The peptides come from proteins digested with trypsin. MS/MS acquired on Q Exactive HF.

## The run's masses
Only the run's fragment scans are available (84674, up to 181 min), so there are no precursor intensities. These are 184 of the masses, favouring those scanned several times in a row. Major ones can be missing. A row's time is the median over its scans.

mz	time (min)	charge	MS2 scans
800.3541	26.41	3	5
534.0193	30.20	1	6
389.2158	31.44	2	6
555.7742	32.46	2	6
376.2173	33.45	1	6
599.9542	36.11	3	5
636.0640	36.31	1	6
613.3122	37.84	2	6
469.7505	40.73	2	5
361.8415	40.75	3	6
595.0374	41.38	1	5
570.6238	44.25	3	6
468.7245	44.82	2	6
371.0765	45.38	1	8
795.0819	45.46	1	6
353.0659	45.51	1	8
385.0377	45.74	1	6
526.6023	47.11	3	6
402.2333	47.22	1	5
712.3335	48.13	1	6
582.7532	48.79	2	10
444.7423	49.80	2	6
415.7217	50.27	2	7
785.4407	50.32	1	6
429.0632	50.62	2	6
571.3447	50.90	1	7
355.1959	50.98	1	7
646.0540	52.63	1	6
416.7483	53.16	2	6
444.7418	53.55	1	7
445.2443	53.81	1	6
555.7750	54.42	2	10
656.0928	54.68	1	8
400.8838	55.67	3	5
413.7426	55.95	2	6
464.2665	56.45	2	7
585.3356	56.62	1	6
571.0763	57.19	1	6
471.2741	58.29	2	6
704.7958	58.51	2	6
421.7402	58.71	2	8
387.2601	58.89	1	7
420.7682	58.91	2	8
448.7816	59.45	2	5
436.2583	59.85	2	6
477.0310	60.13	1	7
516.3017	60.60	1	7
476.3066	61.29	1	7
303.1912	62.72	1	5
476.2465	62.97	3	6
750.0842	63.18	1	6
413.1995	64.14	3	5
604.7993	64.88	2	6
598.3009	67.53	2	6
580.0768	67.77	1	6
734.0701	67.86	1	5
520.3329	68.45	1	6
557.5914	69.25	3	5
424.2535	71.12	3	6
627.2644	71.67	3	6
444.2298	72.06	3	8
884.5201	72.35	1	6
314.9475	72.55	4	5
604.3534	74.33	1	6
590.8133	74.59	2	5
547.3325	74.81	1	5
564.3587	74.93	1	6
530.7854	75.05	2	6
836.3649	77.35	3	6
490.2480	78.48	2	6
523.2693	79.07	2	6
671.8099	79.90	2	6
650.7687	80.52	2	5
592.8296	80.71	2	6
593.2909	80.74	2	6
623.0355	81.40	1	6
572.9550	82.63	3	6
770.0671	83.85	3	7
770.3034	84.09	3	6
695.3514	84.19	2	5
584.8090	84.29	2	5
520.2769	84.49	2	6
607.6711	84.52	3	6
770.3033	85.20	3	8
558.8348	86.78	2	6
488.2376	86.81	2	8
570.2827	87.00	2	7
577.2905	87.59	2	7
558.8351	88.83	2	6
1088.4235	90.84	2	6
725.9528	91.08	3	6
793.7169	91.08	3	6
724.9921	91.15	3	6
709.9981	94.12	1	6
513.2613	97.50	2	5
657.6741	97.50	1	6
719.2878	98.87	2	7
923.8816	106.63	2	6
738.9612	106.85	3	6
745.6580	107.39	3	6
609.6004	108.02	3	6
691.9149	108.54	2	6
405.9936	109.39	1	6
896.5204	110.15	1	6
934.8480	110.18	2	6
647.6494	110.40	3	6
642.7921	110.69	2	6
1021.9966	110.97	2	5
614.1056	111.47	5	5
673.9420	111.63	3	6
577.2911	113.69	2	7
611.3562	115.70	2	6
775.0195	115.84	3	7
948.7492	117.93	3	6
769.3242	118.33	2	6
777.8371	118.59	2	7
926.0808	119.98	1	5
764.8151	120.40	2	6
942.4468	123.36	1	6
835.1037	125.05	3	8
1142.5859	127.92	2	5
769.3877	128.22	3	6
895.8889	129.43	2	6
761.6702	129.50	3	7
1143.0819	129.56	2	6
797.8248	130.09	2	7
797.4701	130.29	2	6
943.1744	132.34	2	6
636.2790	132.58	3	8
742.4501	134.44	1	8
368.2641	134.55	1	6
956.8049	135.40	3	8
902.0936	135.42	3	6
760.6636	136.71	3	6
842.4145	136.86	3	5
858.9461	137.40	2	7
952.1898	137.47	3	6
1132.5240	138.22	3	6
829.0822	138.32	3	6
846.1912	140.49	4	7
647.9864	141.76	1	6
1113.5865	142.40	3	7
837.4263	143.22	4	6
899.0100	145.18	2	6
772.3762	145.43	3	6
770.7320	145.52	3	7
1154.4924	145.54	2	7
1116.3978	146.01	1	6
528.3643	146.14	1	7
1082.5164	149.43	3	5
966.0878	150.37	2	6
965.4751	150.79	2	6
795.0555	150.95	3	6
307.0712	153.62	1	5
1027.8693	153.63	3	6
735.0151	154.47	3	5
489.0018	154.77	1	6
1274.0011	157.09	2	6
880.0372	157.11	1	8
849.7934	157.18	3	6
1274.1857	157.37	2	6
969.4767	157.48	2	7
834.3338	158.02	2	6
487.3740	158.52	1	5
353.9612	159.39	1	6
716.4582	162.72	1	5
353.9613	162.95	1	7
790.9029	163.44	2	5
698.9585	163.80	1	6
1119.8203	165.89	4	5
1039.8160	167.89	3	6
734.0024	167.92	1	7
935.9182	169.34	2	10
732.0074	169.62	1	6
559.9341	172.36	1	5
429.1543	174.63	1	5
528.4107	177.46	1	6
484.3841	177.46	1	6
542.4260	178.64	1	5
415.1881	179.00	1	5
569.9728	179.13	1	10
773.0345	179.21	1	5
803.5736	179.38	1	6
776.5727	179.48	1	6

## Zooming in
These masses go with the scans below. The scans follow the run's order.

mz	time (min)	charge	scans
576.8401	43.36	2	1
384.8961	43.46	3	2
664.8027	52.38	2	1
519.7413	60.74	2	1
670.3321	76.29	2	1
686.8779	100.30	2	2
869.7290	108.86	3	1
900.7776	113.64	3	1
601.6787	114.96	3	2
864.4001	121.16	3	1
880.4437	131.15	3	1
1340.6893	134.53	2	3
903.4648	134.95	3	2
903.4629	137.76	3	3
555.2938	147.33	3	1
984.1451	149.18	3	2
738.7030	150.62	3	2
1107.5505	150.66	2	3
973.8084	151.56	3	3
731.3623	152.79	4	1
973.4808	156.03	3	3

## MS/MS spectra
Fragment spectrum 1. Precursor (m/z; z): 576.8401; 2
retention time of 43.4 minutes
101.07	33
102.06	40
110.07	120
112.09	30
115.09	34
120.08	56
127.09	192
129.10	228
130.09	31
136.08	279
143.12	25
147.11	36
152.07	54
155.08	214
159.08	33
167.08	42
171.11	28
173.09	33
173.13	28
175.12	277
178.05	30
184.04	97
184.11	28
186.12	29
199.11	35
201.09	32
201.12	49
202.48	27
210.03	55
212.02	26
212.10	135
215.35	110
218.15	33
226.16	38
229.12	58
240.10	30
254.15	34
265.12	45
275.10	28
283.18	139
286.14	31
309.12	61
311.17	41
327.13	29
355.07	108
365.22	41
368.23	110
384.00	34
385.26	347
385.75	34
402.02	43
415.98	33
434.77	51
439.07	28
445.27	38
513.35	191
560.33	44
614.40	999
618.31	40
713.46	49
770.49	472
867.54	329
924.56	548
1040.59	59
Peptide call: LDGPGVTKPLR (confidence 0.99)
Fragment annotation: 175.12 -> y1; 385.26 -> y3; 513.35 -> y4; 614.40 -> y5; 713.46 -> y6; 770.49 -> y7; 385.75 -> y7++; 867.54 -> y8; 924.56 -> y9; 229.12 -> b2; 286.14 -> b3; 368.23 -> y3-NH3; 201.12 -> a2; 127.09 -> internal GP-CO; 155.08 -> internal GP; 212.10 -> internal GPG; 226.16 -> internal KP; 254.15 -> internal PGV; 311.17 -> internal GPGV; 327.13 -> internal DGPG; 112.09 -> immonium R-NH3

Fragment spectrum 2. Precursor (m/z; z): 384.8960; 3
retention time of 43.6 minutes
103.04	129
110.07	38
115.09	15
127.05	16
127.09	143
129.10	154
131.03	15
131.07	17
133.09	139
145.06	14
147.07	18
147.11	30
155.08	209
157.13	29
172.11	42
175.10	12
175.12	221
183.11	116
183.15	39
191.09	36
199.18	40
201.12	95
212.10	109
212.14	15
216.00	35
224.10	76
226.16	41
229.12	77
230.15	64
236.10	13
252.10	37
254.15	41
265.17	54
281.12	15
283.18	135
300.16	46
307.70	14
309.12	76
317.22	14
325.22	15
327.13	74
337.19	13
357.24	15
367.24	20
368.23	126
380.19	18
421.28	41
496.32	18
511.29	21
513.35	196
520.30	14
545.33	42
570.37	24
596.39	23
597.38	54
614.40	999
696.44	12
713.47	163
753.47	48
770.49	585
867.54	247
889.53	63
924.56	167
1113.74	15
The same neutral mass as scan 1, at another charge and at about the same time. Recurring here: that scan's b2, y1, y4, y5, y6, y7, y8 and y9.
Peptide call: LDGPGVTKPLR (confidence 0.99)
Fragment annotation: 175.12 -> y1; 513.35 -> y4; 614.40 -> y5; 307.70 -> y5++; 713.47 -> y6; 357.24 -> y6++; 770.49 -> y7; 867.54 -> y8; 924.56 -> y9; 520.30 -> y10++; 229.12 -> b2; 368.23 -> y3-NH3; 496.32 -> y4-NH3; 596.39 -> y5-H2O; 597.38 -> y5-NH3; 696.44 -> y6-NH3; 753.47 -> y7-NH3; 511.29 -> y10-H2O++; 201.12 -> a2; 127.09 -> internal GP-CO; 155.08 -> internal GP; 212.10 -> internal GPG; 212.14 -> internal TK-H2O; 226.16 -> internal KP; 230.15 -> internal TK; 254.15 -> internal PGV; 327.13 -> internal DGPG

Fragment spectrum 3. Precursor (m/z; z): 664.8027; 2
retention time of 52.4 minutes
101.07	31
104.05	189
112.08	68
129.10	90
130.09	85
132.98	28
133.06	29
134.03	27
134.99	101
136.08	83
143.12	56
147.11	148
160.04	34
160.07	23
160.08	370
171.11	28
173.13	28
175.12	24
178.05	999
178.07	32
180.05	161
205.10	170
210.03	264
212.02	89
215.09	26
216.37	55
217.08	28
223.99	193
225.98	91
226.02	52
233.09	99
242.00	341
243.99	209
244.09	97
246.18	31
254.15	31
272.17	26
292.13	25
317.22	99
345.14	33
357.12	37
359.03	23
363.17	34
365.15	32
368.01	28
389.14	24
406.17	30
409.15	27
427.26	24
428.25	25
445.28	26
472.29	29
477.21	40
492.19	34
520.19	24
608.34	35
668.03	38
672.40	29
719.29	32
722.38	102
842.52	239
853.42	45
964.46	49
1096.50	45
Peptide call: MTDQMNYQAVK (confidence 0.99)
Fragment annotation: 147.11 -> y1; 246.18 -> y2; 317.22 -> y3; 445.28 -> y4; 608.34 -> y5; 722.38 -> y6; 853.42 -> y7; 1096.50 -> y9; 233.09 -> b2; 129.10 -> y1-H2O; 130.09 -> y1-NH3; 427.26 -> y4-H2O; 428.25 -> y4-NH3; 964.46 -> y8-NH3; 215.09 -> b2-H2O; 205.10 -> a2; 345.14 -> internal TDQ; 363.17 -> internal YQA; 406.17 -> internal NYQ; 409.15 -> internal MNY; 477.21 -> internal NYQA; 101.07 -> immonium Q; 104.05 -> immonium M; 136.08 -> immonium Y

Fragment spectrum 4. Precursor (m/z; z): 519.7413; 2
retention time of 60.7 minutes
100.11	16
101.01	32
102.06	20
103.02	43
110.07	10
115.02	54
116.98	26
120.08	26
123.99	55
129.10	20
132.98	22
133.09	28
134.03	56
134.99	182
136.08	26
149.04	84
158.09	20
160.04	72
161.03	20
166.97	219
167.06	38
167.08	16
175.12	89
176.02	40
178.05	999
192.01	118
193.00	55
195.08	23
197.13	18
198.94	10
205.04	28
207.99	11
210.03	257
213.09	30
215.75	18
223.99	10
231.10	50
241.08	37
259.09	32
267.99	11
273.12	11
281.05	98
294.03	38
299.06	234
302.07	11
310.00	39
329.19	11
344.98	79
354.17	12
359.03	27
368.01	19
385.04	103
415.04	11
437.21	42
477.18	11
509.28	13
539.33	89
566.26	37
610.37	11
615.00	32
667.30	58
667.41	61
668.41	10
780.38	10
Peptide call: EELTEFDR (confidence 0.90)
Fragment annotation: 175.12 -> y1; 437.21 -> y3; 566.26 -> y4; 667.30 -> y5; 780.38 -> y6; 259.09 -> b2; 158.09 -> y1-NH3; 273.12 -> y2-NH3; 241.08 -> b2-H2O; 354.17 -> b3-H2O; 102.06 -> a1; 231.10 -> a2; 120.08 -> immonium F

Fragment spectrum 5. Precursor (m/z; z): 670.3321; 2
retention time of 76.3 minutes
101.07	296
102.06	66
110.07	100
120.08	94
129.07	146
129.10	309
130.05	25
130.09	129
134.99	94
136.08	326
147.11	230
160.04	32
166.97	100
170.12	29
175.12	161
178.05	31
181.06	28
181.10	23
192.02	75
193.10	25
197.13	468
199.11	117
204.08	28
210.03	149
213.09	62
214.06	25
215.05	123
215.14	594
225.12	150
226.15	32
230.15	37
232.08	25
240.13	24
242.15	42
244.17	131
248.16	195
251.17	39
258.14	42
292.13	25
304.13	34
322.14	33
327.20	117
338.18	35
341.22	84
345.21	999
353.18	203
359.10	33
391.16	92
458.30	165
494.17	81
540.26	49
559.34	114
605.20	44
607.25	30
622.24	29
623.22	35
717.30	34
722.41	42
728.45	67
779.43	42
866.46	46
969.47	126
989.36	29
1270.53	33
Peptide call: EIQCSGYTLPTK (confidence 0.90)
Fragment annotation: 147.11 -> y1; 248.16 -> y2; 345.21 -> y3; 458.30 -> y4; 559.34 -> y5; 722.41 -> y6; 779.43 -> y7; 866.46 -> y8; 969.47 -> y9; 129.10 -> y1-H2O; 130.09 -> y1-NH3; 230.15 -> y2-H2O; 327.20 -> y3-H2O; 540.26 -> y10-H2O++; 225.12 -> b2-H2O; 353.18 -> b3-H2O; 102.06 -> a1; 215.14 -> a2; 181.10 -> internal PT-H2O; 199.11 -> internal PT; 204.08 -> internal QC-CO; 232.08 -> internal QC; 242.15 -> internal IQ; 304.13 -> internal GYT-H2O; 322.14 -> internal GYT; 101.07 -> immonium Q; 136.08 -> immonium Y

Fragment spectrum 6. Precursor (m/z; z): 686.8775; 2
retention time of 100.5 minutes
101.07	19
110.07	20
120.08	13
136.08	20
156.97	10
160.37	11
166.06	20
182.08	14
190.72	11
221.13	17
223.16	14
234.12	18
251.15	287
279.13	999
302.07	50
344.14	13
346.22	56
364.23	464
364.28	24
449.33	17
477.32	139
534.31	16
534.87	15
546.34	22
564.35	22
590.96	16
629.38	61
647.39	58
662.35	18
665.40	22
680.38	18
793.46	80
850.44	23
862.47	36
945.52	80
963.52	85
Peptide call: IHLISTQSTIPY (confidence 0.99)
Fragment annotation: 182.08 -> y1; 279.13 -> y2; 251.15 -> b2; 364.23 -> b3; 477.32 -> b4; 564.35 -> b5; 665.40 -> b6; 793.46 -> b7; 346.22 -> b3-H2O; 546.34 -> b5-H2O; 647.39 -> b6-H2O; 862.47 -> b8-H2O; 963.52 -> b9-H2O; 223.16 -> a2; 101.07 -> immonium Q; 110.07 -> immonium H; 136.08 -> immonium Y

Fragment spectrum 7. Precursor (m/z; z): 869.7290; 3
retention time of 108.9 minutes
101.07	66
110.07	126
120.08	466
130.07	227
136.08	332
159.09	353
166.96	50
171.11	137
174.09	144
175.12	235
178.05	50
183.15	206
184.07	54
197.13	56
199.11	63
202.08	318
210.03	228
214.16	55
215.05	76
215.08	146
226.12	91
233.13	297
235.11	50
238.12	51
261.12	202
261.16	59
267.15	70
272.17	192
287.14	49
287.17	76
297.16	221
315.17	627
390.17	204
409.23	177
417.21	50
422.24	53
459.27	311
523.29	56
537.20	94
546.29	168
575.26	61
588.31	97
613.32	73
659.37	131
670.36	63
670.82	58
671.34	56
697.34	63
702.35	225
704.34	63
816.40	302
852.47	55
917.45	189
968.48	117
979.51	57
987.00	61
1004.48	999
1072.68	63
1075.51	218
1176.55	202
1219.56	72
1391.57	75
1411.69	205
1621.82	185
Peptide call: NSLFFSAQPYEM(+15.99)TASTNNEGNLR (confidence 0.99)
Fragment annotation: 175.12 -> y1; 459.27 -> y4; 588.31 -> y5; 702.35 -> y6; 816.40 -> y7; 917.45 -> y8; 1004.48 -> y9; 1075.51 -> y10; 1176.55 -> y11; 202.08 -> b2; 315.17 -> b3; 184.07 -> b2-H2O; 297.16 -> b3-H2O; 174.09 -> a2; 287.17 -> a3; 226.12 -> internal QP; 233.13 -> internal PY-CO; 235.11 -> internal FS; 261.12 -> internal PY; 287.14 -> internal SAQ; 390.17 -> internal PYE; 537.20 -> internal PYEM(+15.99); 101.07 -> immonium Q; 120.08 -> immonium F; 136.08 -> immonium Y

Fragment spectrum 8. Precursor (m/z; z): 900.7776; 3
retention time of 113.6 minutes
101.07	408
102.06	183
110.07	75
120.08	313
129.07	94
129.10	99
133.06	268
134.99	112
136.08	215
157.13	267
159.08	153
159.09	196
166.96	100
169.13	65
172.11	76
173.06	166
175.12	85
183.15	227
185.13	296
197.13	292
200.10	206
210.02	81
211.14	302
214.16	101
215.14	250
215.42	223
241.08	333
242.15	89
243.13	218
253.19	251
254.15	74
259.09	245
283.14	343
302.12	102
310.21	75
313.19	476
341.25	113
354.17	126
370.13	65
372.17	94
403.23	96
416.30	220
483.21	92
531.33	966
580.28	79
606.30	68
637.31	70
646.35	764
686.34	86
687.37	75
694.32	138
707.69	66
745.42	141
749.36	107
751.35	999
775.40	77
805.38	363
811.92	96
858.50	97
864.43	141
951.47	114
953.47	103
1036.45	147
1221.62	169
Peptide call: IAQLEEELEEEQGNTELVN(+0.98)DRLK (confidence 0.90)
Fragment annotation: 416.30 -> y3; 531.33 -> y4; 646.35 -> y5; 745.42 -> y6; 858.50 -> y7; 185.13 -> b2; 313.19 -> b3; 129.10 -> y1-H2O; 157.13 -> a2; 101.07 -> immonium Q; 102.06 -> immonium E

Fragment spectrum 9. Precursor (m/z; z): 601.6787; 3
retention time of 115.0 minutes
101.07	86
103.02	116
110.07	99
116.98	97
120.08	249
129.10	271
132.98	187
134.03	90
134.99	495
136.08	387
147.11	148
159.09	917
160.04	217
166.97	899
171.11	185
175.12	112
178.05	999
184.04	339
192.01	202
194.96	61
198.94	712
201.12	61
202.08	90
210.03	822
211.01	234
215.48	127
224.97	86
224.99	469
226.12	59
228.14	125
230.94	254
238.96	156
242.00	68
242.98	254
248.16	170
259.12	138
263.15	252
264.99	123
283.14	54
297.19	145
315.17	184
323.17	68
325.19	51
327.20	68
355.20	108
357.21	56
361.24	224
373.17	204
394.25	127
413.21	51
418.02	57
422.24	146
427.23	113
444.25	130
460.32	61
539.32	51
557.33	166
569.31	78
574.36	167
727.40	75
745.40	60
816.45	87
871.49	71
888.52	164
Peptide call: KVESLTSAVNSLNVLTK (confidence 0.90)
Fragment annotation: 147.11 -> y1; 248.16 -> y2; 361.24 -> y3; 460.32 -> y4; 574.36 -> y5; 888.52 -> y8; 357.21 -> b3; 444.25 -> b4; 557.33 -> b5; 745.40 -> b7; 816.45 -> b8; 129.10 -> y1-H2O; 871.49 -> y8-NH3; 539.32 -> b5-H2O; 727.40 -> b7-H2O

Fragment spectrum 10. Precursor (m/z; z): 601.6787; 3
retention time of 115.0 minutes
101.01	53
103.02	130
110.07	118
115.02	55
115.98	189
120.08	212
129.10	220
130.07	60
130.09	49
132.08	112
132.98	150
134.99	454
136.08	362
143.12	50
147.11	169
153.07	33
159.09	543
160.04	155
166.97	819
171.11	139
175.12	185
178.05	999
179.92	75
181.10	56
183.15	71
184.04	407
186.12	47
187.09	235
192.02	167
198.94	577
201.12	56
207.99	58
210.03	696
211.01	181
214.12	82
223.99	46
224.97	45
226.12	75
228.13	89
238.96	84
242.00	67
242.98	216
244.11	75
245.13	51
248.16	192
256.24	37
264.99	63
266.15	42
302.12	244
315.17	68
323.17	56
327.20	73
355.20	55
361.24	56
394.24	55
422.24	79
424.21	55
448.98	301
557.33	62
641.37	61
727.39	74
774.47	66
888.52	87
The same precursor as scan 9 and at about the same time. Shared peaks include that scan's b5, y1, y2, y3 and y8.
Peptide call: KVESLTSAVNSLNVLTK (confidence 0.90)
Fragment annotation: 147.11 -> y1; 248.16 -> y2; 361.24 -> y3; 774.47 -> y7; 888.52 -> y8; 557.33 -> b5; 129.10 -> y1-H2O; 130.09 -> y1-NH3; 727.39 -> b7-H2O

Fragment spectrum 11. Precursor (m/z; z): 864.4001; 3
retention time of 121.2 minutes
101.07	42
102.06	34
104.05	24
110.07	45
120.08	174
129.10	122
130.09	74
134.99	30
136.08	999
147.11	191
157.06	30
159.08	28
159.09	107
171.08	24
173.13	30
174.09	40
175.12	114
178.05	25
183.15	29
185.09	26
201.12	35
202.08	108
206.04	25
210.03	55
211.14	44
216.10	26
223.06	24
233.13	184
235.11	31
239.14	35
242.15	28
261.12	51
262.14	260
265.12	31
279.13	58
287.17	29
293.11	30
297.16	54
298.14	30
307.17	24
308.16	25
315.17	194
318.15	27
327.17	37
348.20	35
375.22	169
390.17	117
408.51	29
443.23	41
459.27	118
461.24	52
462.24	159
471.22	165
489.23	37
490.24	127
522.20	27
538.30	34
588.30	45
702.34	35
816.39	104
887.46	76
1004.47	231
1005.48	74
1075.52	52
Relative to scan 7, the neutral mass is about 15.99 Da lighter. Shared peaks include that scan's b3, y1, y4, y5, y6, y7, y9 and y10.
Peptide call: NSLFFSAQPYEMTASTNNEGNLR (confidence 0.90)
Fragment annotation: 175.12 -> y1; 459.27 -> y4; 588.30 -> y5; 702.34 -> y6; 816.39 -> y7; 1004.47 -> y9; 1075.52 -> y10; 202.08 -> b2; 315.17 -> b3; 462.24 -> b4; 297.16 -> b3-H2O; 298.14 -> b3-NH3; 174.09 -> a2; 287.17 -> a3; 159.08 -> internal SA; 173.13 -> internal SL-CO; 201.12 -> internal SL; 216.10 -> internal TN; 233.13 -> internal PY-CO; 235.11 -> internal FS; 261.12 -> internal PY; 265.12 -> internal YE-CO; 293.11 -> internal YE; 390.17 -> internal PYE; 101.07 -> immonium Q; 102.06 -> immonium E; 104.05 -> immonium M; 120.08 -> immonium F; 136.08 -> immonium Y

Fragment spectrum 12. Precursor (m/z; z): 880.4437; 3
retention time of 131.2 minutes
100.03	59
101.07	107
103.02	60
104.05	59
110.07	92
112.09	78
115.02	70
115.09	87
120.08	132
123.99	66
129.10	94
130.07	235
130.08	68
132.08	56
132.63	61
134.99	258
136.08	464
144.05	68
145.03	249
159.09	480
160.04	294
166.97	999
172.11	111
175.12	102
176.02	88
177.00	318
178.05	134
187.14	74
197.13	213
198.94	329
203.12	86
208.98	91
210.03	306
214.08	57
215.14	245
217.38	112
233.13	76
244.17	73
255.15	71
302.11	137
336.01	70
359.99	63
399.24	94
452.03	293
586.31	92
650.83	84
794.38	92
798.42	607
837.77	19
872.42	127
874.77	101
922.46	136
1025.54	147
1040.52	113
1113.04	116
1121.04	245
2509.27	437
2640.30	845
Peptide call: EIRPNSTVQWEELCRPWVSGPR (confidence 0.60)
Fragment annotation: 175.12 -> y1; 1121.04 -> y19++; 399.24 -> b3; 1025.54 -> b9; 255.15 -> y2-NH3; 215.14 -> a2; 874.77 -> p-NH3+++; 101.07 -> immonium Q; 112.09 -> immonium R-NH3; 159.09 -> immonium W

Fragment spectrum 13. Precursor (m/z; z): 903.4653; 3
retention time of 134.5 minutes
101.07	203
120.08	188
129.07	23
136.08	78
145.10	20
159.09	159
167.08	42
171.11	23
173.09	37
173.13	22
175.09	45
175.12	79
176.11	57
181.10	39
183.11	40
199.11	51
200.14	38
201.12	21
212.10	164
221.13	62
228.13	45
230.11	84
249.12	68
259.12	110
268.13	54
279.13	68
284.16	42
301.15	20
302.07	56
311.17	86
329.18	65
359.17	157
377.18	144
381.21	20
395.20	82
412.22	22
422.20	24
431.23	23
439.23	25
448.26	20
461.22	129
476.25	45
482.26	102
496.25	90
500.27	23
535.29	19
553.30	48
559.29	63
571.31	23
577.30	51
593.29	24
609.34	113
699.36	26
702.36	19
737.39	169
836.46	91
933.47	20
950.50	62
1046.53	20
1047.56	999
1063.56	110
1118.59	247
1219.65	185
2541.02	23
Peptide call: (+28.03)-FTQVTPTSLTAQWTAPNVQLTGYR (confidence 0.40)
Fragment annotation: 175.12 -> y1; 395.20 -> y3; 496.25 -> y4; 609.34 -> y5; 737.39 -> y6; 836.46 -> y7; 950.50 -> y8; 1047.56 -> y9; 1118.59 -> y10; 1219.65 -> y11; 176.11 -> b1; 145.10 -> internal TA-CO; 171.11 -> internal TP-CO; 173.09 -> internal TA; 173.13 -> internal VT-CO; 181.10 -> internal TP-H2O; 183.11 -> internal VT-H2O; 199.11 -> internal TP; 200.14 -> internal QV-CO; 201.12 -> internal VT; 212.10 -> internal PN; 228.13 -> internal QV; 230.11 -> internal TQ; 301.15 -> internal TAQ; 311.17 -> internal PNV; 329.18 -> internal TQV; 359.17 -> internal WTA; 439.23 -> internal PNVQ; 500.27 -> internal PTSLT; 571.31 -> internal PTSLTA; 101.07 -> immonium Q; 120.08 -> immonium F; 136.08 -> immonium Y; 159.09 -> immonium W

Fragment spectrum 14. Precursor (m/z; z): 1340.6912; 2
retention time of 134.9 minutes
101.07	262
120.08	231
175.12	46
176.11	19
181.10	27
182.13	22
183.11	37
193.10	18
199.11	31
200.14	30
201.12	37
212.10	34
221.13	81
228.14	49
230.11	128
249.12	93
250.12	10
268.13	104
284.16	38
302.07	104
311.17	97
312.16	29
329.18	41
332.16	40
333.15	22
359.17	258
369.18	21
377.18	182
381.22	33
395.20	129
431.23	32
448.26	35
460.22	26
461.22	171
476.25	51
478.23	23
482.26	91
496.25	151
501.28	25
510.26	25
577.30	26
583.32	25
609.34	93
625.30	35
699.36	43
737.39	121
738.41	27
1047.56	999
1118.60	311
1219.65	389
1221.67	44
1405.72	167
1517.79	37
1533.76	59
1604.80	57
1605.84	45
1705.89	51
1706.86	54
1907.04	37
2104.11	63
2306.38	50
Peptide call: FTQVTPTSLTAQWTAPNVQLTGYR (confidence 0.99)
Fragment annotation: 175.12 -> y1; 395.20 -> y3; 496.25 -> y4; 609.34 -> y5; 737.39 -> y6; 1047.56 -> y9; 1118.60 -> y10; 1219.65 -> y11; 1405.72 -> y12; 1533.76 -> y13; 1604.80 -> y14; 1705.89 -> y15; 2104.11 -> y19; 249.12 -> b2; 377.18 -> b3; 476.25 -> b4; 577.30 -> b5; 359.17 -> b3-H2O; 221.13 -> a2; 181.10 -> internal TP-H2O; 183.11 -> internal VT-H2O; 199.11 -> internal TP; 200.14 -> internal QV-CO; 201.12 -> internal VT; 212.10 -> internal PN; 228.14 -> internal QV; 230.11 -> internal TQ; 311.17 -> internal PNV; 329.18 -> internal TQV; 101.07 -> immonium Q; 120.08 -> immonium F

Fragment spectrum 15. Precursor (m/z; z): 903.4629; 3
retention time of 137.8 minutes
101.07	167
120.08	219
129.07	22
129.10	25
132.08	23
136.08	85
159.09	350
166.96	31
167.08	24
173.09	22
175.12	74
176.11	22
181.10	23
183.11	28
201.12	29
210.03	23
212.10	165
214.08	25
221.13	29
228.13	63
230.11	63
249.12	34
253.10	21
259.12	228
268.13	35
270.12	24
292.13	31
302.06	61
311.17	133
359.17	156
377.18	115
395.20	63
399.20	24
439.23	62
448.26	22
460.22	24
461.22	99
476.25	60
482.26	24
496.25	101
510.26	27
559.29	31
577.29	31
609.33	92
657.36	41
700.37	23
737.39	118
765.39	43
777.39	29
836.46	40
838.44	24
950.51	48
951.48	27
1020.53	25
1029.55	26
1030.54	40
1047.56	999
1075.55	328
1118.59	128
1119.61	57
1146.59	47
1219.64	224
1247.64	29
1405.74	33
Against scan 14, the neutral mass is about 28.00 Da heavier. Shared peaks include that scan's y1, y3, y4, y5, y6, y9, y10 and y11.
Peptide call: (+28.03)-FTQVTPTSLTAQWTAPNVQLTGYR (confidence 0.90)
Fragment annotation: 175.12 -> y1; 395.20 -> y3; 496.25 -> y4; 609.33 -> y5; 737.39 -> y6; 836.46 -> y7; 950.51 -> y8; 1047.56 -> y9; 1118.59 -> y10; 1219.64 -> y11; 176.11 -> b1; 173.09 -> internal TA; 183.11 -> internal VT-H2O; 201.12 -> internal VT; 212.10 -> internal PN; 228.13 -> internal QV; 230.11 -> internal TQ; 359.17 -> internal WTA; 439.23 -> internal PNVQ; 101.07 -> immonium Q; 120.08 -> immonium F; 136.08 -> immonium Y; 159.09 -> immonium W

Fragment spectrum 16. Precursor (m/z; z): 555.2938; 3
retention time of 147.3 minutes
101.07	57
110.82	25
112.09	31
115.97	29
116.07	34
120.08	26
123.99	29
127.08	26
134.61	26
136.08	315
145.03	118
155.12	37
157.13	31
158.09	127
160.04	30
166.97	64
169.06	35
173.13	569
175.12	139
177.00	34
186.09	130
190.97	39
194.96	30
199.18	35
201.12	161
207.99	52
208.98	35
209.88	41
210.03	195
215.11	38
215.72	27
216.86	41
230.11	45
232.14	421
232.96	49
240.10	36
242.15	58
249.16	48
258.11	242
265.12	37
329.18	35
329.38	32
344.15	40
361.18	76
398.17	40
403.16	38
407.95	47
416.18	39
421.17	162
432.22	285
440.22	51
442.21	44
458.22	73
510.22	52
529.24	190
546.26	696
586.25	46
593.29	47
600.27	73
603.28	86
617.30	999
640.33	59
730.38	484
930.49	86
Peptide call: SLQEYLSILANAEGR (confidence 0.99)
Fragment annotation: 175.12 -> y1; 232.14 -> y2; 361.18 -> y3; 432.22 -> y4; 546.26 -> y5; 617.30 -> y6; 730.38 -> y7; 930.49 -> y9; 201.12 -> b2; 329.18 -> b3; 458.22 -> b4; 158.09 -> y1-NH3; 215.11 -> y2-NH3; 344.15 -> y3-NH3; 529.24 -> y5-NH3; 600.27 -> y6-NH3; 440.22 -> b4-H2O; 603.28 -> b5-H2O; 173.13 -> a2; 186.09 -> internal AN; 230.11 -> internal QE-CO; 240.10 -> internal QE-H2O; 242.15 -> internal LQ; 258.11 -> internal QE; 403.16 -> internal QEY-H2O; 421.17 -> internal QEY; 101.07 -> immonium Q; 112.09 -> immonium R-NH3; 136.08 -> immonium Y

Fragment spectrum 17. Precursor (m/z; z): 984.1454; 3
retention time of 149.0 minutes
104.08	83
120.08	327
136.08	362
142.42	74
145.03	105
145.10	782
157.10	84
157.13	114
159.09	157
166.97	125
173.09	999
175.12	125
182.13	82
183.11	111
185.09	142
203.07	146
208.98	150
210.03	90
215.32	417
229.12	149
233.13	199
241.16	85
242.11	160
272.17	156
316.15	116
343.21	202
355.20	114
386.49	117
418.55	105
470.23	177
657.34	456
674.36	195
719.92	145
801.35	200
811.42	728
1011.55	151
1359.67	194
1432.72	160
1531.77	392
Peptide call: TALDSPSGIDFSDITANSFTVHW(+31.99)IAPR (confidence 0.40)
Fragment annotation: 175.12 -> y1; 272.17 -> y2; 343.21 -> y3; 674.36 -> y5; 811.42 -> y6; 1531.77 -> y13; 173.09 -> b2; 657.34 -> y5-NH3; 470.23 -> b5-H2O; 145.10 -> a2; 157.10 -> internal SP-CO; 185.09 -> internal SP; 203.07 -> internal DS; 229.12 -> internal LD; 242.11 -> internal PSG; 316.15 -> internal LDS; 355.20 -> internal PSGI; 120.08 -> immonium F; 159.09 -> immonium W

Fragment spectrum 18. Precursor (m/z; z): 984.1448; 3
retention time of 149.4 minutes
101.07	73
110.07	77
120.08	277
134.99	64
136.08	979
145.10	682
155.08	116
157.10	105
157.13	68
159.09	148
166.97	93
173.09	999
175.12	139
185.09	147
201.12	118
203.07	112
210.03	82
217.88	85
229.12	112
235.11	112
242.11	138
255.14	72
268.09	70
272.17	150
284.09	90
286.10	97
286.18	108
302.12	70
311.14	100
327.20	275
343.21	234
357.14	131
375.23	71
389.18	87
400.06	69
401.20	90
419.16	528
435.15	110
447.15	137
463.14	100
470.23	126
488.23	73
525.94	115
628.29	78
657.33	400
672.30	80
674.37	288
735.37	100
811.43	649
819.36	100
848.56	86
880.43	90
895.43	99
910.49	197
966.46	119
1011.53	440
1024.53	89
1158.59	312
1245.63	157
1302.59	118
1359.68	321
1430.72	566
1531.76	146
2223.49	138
Peptide call: TALDSPSGIDFSDITANSFTVHW(+31.99)IAPR (confidence 0.90)
Fragment annotation: 175.12 -> y1; 272.17 -> y2; 343.21 -> y3; 674.37 -> y5; 811.43 -> y6; 910.49 -> y7; 1011.53 -> y8; 1158.59 -> y9; 1245.63 -> y10; 1359.68 -> y11; 1430.72 -> y12; 1531.76 -> y13; 880.43 -> y15++; 173.09 -> b2; 286.18 -> b3; 401.20 -> b4; 488.23 -> b5; 255.14 -> y2-NH3; 657.33 -> y5-NH3; 155.08 -> b2-H2O; 470.23 -> b5-H2O; 145.10 -> a2; 157.10 -> internal SP-CO; 185.09 -> internal SP; 201.12 -> internal TV; 203.07 -> internal DS; 229.12 -> internal LD; 235.11 -> internal FS; 242.11 -> internal PSG; 110.07 -> immonium H; 120.08 -> immonium F; 159.09 -> immonium W

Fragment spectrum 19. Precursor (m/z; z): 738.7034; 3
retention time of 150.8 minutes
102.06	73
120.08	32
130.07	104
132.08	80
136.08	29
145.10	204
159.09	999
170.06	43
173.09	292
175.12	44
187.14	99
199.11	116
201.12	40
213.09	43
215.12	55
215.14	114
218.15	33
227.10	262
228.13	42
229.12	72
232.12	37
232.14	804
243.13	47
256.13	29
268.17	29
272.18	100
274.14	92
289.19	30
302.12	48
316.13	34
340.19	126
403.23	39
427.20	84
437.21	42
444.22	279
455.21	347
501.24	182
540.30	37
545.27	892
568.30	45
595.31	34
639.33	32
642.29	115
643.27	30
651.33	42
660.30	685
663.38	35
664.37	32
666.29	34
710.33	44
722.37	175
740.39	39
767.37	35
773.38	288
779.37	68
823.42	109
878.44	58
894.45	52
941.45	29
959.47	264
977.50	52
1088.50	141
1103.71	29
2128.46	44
Peptide call: TATPEIDLATLEWIDTPDGR (confidence 0.99)
Fragment annotation: 175.12 -> y1; 232.14 -> y2; 444.22 -> y4; 545.27 -> y5; 660.30 -> y6; 773.38 -> y7; 959.47 -> y8; 1088.50 -> y9; 173.09 -> b2; 274.14 -> b3; 215.12 -> y2-NH3; 427.20 -> y4-NH3; 642.29 -> y6-H2O; 643.27 -> y6-NH3; 941.45 -> y8-H2O; 256.13 -> b3-H2O; 595.31 -> b6-H2O; 823.42 -> b8-H2O; 894.45 -> b9-H2O; 145.10 -> a2; 187.14 -> internal TL-CO; 199.11 -> internal TP; 201.12 -> internal ID-CO; 213.09 -> internal PD; 215.14 -> internal TL; 227.10 -> internal PE; 229.12 -> internal ID; 243.13 -> internal EI; 316.13 -> internal EW; 340.19 -> internal PEI; 455.21 -> internal PEID; 568.30 -> internal PEIDL; 639.33 -> internal PEIDLA; 102.06 -> immonium E; 159.09 -> immonium W
Probably co-isolated: LGEHNIDVLEGNEQFINAAK (3+, m/z 737.71): 218.15 -> y2; 289.19 -> y3; 403.23 -> y4; 779.37 -> b7; 878.44 -> b8

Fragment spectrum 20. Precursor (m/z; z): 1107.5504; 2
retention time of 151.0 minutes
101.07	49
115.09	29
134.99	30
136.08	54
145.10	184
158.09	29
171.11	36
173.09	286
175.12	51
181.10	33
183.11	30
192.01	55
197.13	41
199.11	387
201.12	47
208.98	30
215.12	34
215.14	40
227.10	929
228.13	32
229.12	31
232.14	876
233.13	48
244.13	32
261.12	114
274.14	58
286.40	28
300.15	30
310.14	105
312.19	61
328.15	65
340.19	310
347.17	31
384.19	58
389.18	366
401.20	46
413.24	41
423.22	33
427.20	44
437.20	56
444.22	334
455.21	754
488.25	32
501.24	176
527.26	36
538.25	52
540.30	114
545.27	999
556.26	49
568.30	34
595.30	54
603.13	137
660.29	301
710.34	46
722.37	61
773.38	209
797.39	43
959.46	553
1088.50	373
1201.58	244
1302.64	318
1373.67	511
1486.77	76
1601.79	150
The same neutral mass as scan 19, in a different charge state and at about the same time. The peaks in common include scan 19's y1, y2, y4, y5, y6, y7, y8 and y9.
Peptide call: TATPEIDLATLEWIDTPDGR (confidence 0.99)
Fragment annotation: 175.12 -> y1; 232.14 -> y2; 347.17 -> y3; 444.22 -> y4; 545.27 -> y5; 660.29 -> y6; 773.38 -> y7; 959.46 -> y8; 1088.50 -> y9; 1201.58 -> y10; 1302.64 -> y11; 1373.67 -> y12; 1601.79 -> y14; 173.09 -> b2; 274.14 -> b3; 158.09 -> y1-NH3; 215.12 -> y2-NH3; 427.20 -> y4-NH3; 527.26 -> y5-H2O; 710.34 -> b7-H2O; 145.10 -> a2; 171.11 -> internal TP-CO; 181.10 -> internal TP-H2O; 197.13 -> internal TL-H2O; 199.11 -> internal TP; 201.12 -> internal ID-CO; 215.14 -> internal TL; 227.10 -> internal PE; 229.12 -> internal ID; 310.14 -> internal TPE-H2O; 328.15 -> internal TPE; 340.19 -> internal PEI; 413.24 -> internal IDLA; 455.21 -> internal PEID

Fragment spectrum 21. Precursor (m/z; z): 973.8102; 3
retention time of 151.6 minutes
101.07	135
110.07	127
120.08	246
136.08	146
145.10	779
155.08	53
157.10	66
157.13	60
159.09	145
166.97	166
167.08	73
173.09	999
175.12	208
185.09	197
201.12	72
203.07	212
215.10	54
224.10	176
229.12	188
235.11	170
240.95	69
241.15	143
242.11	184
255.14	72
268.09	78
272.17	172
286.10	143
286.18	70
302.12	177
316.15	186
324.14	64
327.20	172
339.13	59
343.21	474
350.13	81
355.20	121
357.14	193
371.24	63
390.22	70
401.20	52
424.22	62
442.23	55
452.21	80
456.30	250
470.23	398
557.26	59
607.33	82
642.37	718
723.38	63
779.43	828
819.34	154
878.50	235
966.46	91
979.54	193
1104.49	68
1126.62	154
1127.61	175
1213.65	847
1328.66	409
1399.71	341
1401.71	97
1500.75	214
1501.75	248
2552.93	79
Compared with scan 18, the neutral mass is about 31.00 Da lighter. Shared peaks include scan 18's b2, b3, b4, y1, y2 and y3. Shifted by that mass: that scan's y11 to 1328.66, y12 to 1399.71, y13 to 1500.75.
Peptide call: TALDSPSGIDFSDITAN(+0.98)SFTVHWIAPR (confidence 0.99)
Fragment annotation: 175.12 -> y1; 272.17 -> y2; 343.21 -> y3; 456.30 -> y4; 642.37 -> y5; 779.43 -> y6; 390.22 -> y6++; 878.50 -> y7; 979.54 -> y8; 1126.62 -> y9; 1213.65 -> y10; 607.33 -> y10++; 1328.66 -> y11; 1399.71 -> y12; 1500.75 -> y13; 173.09 -> b2; 286.18 -> b3; 401.20 -> b4; 255.14 -> y2-NH3; 155.08 -> b2-H2O; 470.23 -> b5-H2O; 145.10 -> a2; 157.10 -> internal SP-CO; 167.08 -> internal SP-H2O; 185.09 -> internal SP; 201.12 -> internal TV; 203.07 -> internal DS; 224.10 -> internal PSG-H2O; 229.12 -> internal LD; 235.11 -> internal FS; 242.11 -> internal PSG; 316.15 -> internal LDS; 324.14 -> internal HW; 350.13 -> internal DFS; 355.20 -> internal PSGI; 110.07 -> immonium H; 120.08 -> immonium F; 159.09 -> immonium W; 1501.75 -> y13 isotope

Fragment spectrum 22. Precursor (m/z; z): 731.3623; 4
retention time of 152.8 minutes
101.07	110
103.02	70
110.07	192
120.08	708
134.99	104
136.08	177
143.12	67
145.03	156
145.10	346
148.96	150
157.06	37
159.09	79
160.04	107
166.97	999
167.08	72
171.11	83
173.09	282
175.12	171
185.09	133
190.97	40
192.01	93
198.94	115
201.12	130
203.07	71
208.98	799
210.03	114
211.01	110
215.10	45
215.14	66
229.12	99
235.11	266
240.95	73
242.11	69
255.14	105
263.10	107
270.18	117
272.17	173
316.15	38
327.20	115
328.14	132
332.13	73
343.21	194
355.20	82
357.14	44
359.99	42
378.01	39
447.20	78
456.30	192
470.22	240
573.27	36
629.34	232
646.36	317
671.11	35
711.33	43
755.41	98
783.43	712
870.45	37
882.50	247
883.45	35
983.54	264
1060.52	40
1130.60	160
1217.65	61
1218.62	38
Peptide call: TALDSPSGIDFSDITANSFTVHW(+3.99)IAPR (confidence 0.40)
Fragment annotation: 175.12 -> y1; 272.17 -> y2; 343.21 -> y3; 456.30 -> y4; 646.36 -> y5; 783.43 -> y6; 882.50 -> y7; 983.54 -> y8; 1217.65 -> y10; 173.09 -> b2; 255.14 -> y2-NH3; 629.34 -> y5-NH3; 470.22 -> b5-H2O; 711.33 -> b8-H2O; 145.10 -> a2; 143.12 -> internal GI-CO; 167.08 -> internal SP-H2O; 171.11 -> internal GI; 185.09 -> internal SP; 201.12 -> internal TV; 203.07 -> internal DS; 215.14 -> internal IT; 229.12 -> internal LD; 235.11 -> internal FS; 242.11 -> internal PSG; 263.10 -> internal DF; 316.15 -> internal LDS; 328.14 -> internal HW(+3.99); 355.20 -> internal PSGI; 110.07 -> immonium H; 120.08 -> immonium F; 159.09 -> immonium W

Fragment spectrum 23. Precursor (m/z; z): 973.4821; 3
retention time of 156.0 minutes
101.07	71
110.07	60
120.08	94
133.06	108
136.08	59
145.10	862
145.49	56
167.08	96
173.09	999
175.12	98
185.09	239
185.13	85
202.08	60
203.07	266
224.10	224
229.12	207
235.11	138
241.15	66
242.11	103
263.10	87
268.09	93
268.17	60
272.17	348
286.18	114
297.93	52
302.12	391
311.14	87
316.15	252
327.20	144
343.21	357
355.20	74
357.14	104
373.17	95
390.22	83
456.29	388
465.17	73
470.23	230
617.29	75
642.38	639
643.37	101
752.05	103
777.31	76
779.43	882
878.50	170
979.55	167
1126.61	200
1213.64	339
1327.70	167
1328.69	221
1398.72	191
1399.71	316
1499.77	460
Relative to scan 21, this peptide measures about 0.98 Da lighter. Recurring here: that scan's y4, y5, y6, y6++, y7, y8, y9 and y10. Shifted by that mass: scan 21's y11 to 1327.70, y12 to 1398.72, y13 to 1499.77.
Peptide call: TALDSPSGIDFSDITANSFTVHWIAPR (confidence 0.99)
Fragment annotation: 175.12 -> y1; 272.17 -> y2; 343.21 -> y3; 456.29 -> y4; 642.38 -> y5; 779.43 -> y6; 390.22 -> y6++; 878.50 -> y7; 979.55 -> y8; 1126.61 -> y9; 1213.64 -> y10; 1327.70 -> y11; 1398.72 -> y12; 1499.77 -> y13; 173.09 -> b2; 286.18 -> b3; 268.17 -> b3-H2O; 470.23 -> b5-H2O; 145.10 -> a2; 167.08 -> internal SP-H2O; 185.09 -> internal SP; 185.13 -> internal AL; 202.08 -> internal NS; 203.07 -> internal DS; 224.10 -> internal PSG-H2O; 229.12 -> internal LD; 235.11 -> internal FS; 242.11 -> internal PSG; 263.10 -> internal DF; 316.15 -> internal LDS; 355.20 -> internal PSGI; 373.17 -> internal SGID; 617.29 -> internal PSGIDF; 110.07 -> immonium H; 120.08 -> immonium F; 1328.69 -> y11 isotope

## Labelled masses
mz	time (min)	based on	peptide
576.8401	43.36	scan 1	LDGPGVTKPLR
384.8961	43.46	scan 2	LDGPGVTKPLR
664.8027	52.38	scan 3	MTDQMNYQAVK
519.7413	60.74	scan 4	EELTEFDR
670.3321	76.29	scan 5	EIQCSGYTLPTK
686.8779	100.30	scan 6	IHLISTQSTIPY
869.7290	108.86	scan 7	NSLFFSAQPYEM(+15.99)TASTNNEGNLR
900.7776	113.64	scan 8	IAQLEEELEEEQGNTELVN(+0.98)DRLK
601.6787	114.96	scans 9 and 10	KVESLTSAVNSLNVLTK
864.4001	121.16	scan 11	NSLFFSAQPYEMTASTNNEGNLR
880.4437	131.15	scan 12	EIRPNSTVQWEELCRPWVSGPR (uncertain)
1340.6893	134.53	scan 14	FTQVTPTSLTAQWTAPNVQLTGYR
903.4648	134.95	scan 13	(+28.03)-FTQVTPTSLTAQWTAPNVQLTGYR (only a guess)
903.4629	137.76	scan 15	(+28.03)-FTQVTPTSLTAQWTAPNVQLTGYR
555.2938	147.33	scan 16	SLQEYLSILANAEGR
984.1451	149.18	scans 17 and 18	TALDSPSGIDFSDITANSFTVHW(+31.99)IAPR
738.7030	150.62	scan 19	TATPEIDLATLEWIDTPDGR
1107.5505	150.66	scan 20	TATPEIDLATLEWIDTPDGR
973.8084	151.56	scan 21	TALDSPSGIDFSDITAN(+0.98)SFTVHWIAPR
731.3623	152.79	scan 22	TALDSPSGIDFSDITANSFTVHW(+3.99)IAPR (only a guess)
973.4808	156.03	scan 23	TALDSPSGIDFSDITANSFTVHWIAPR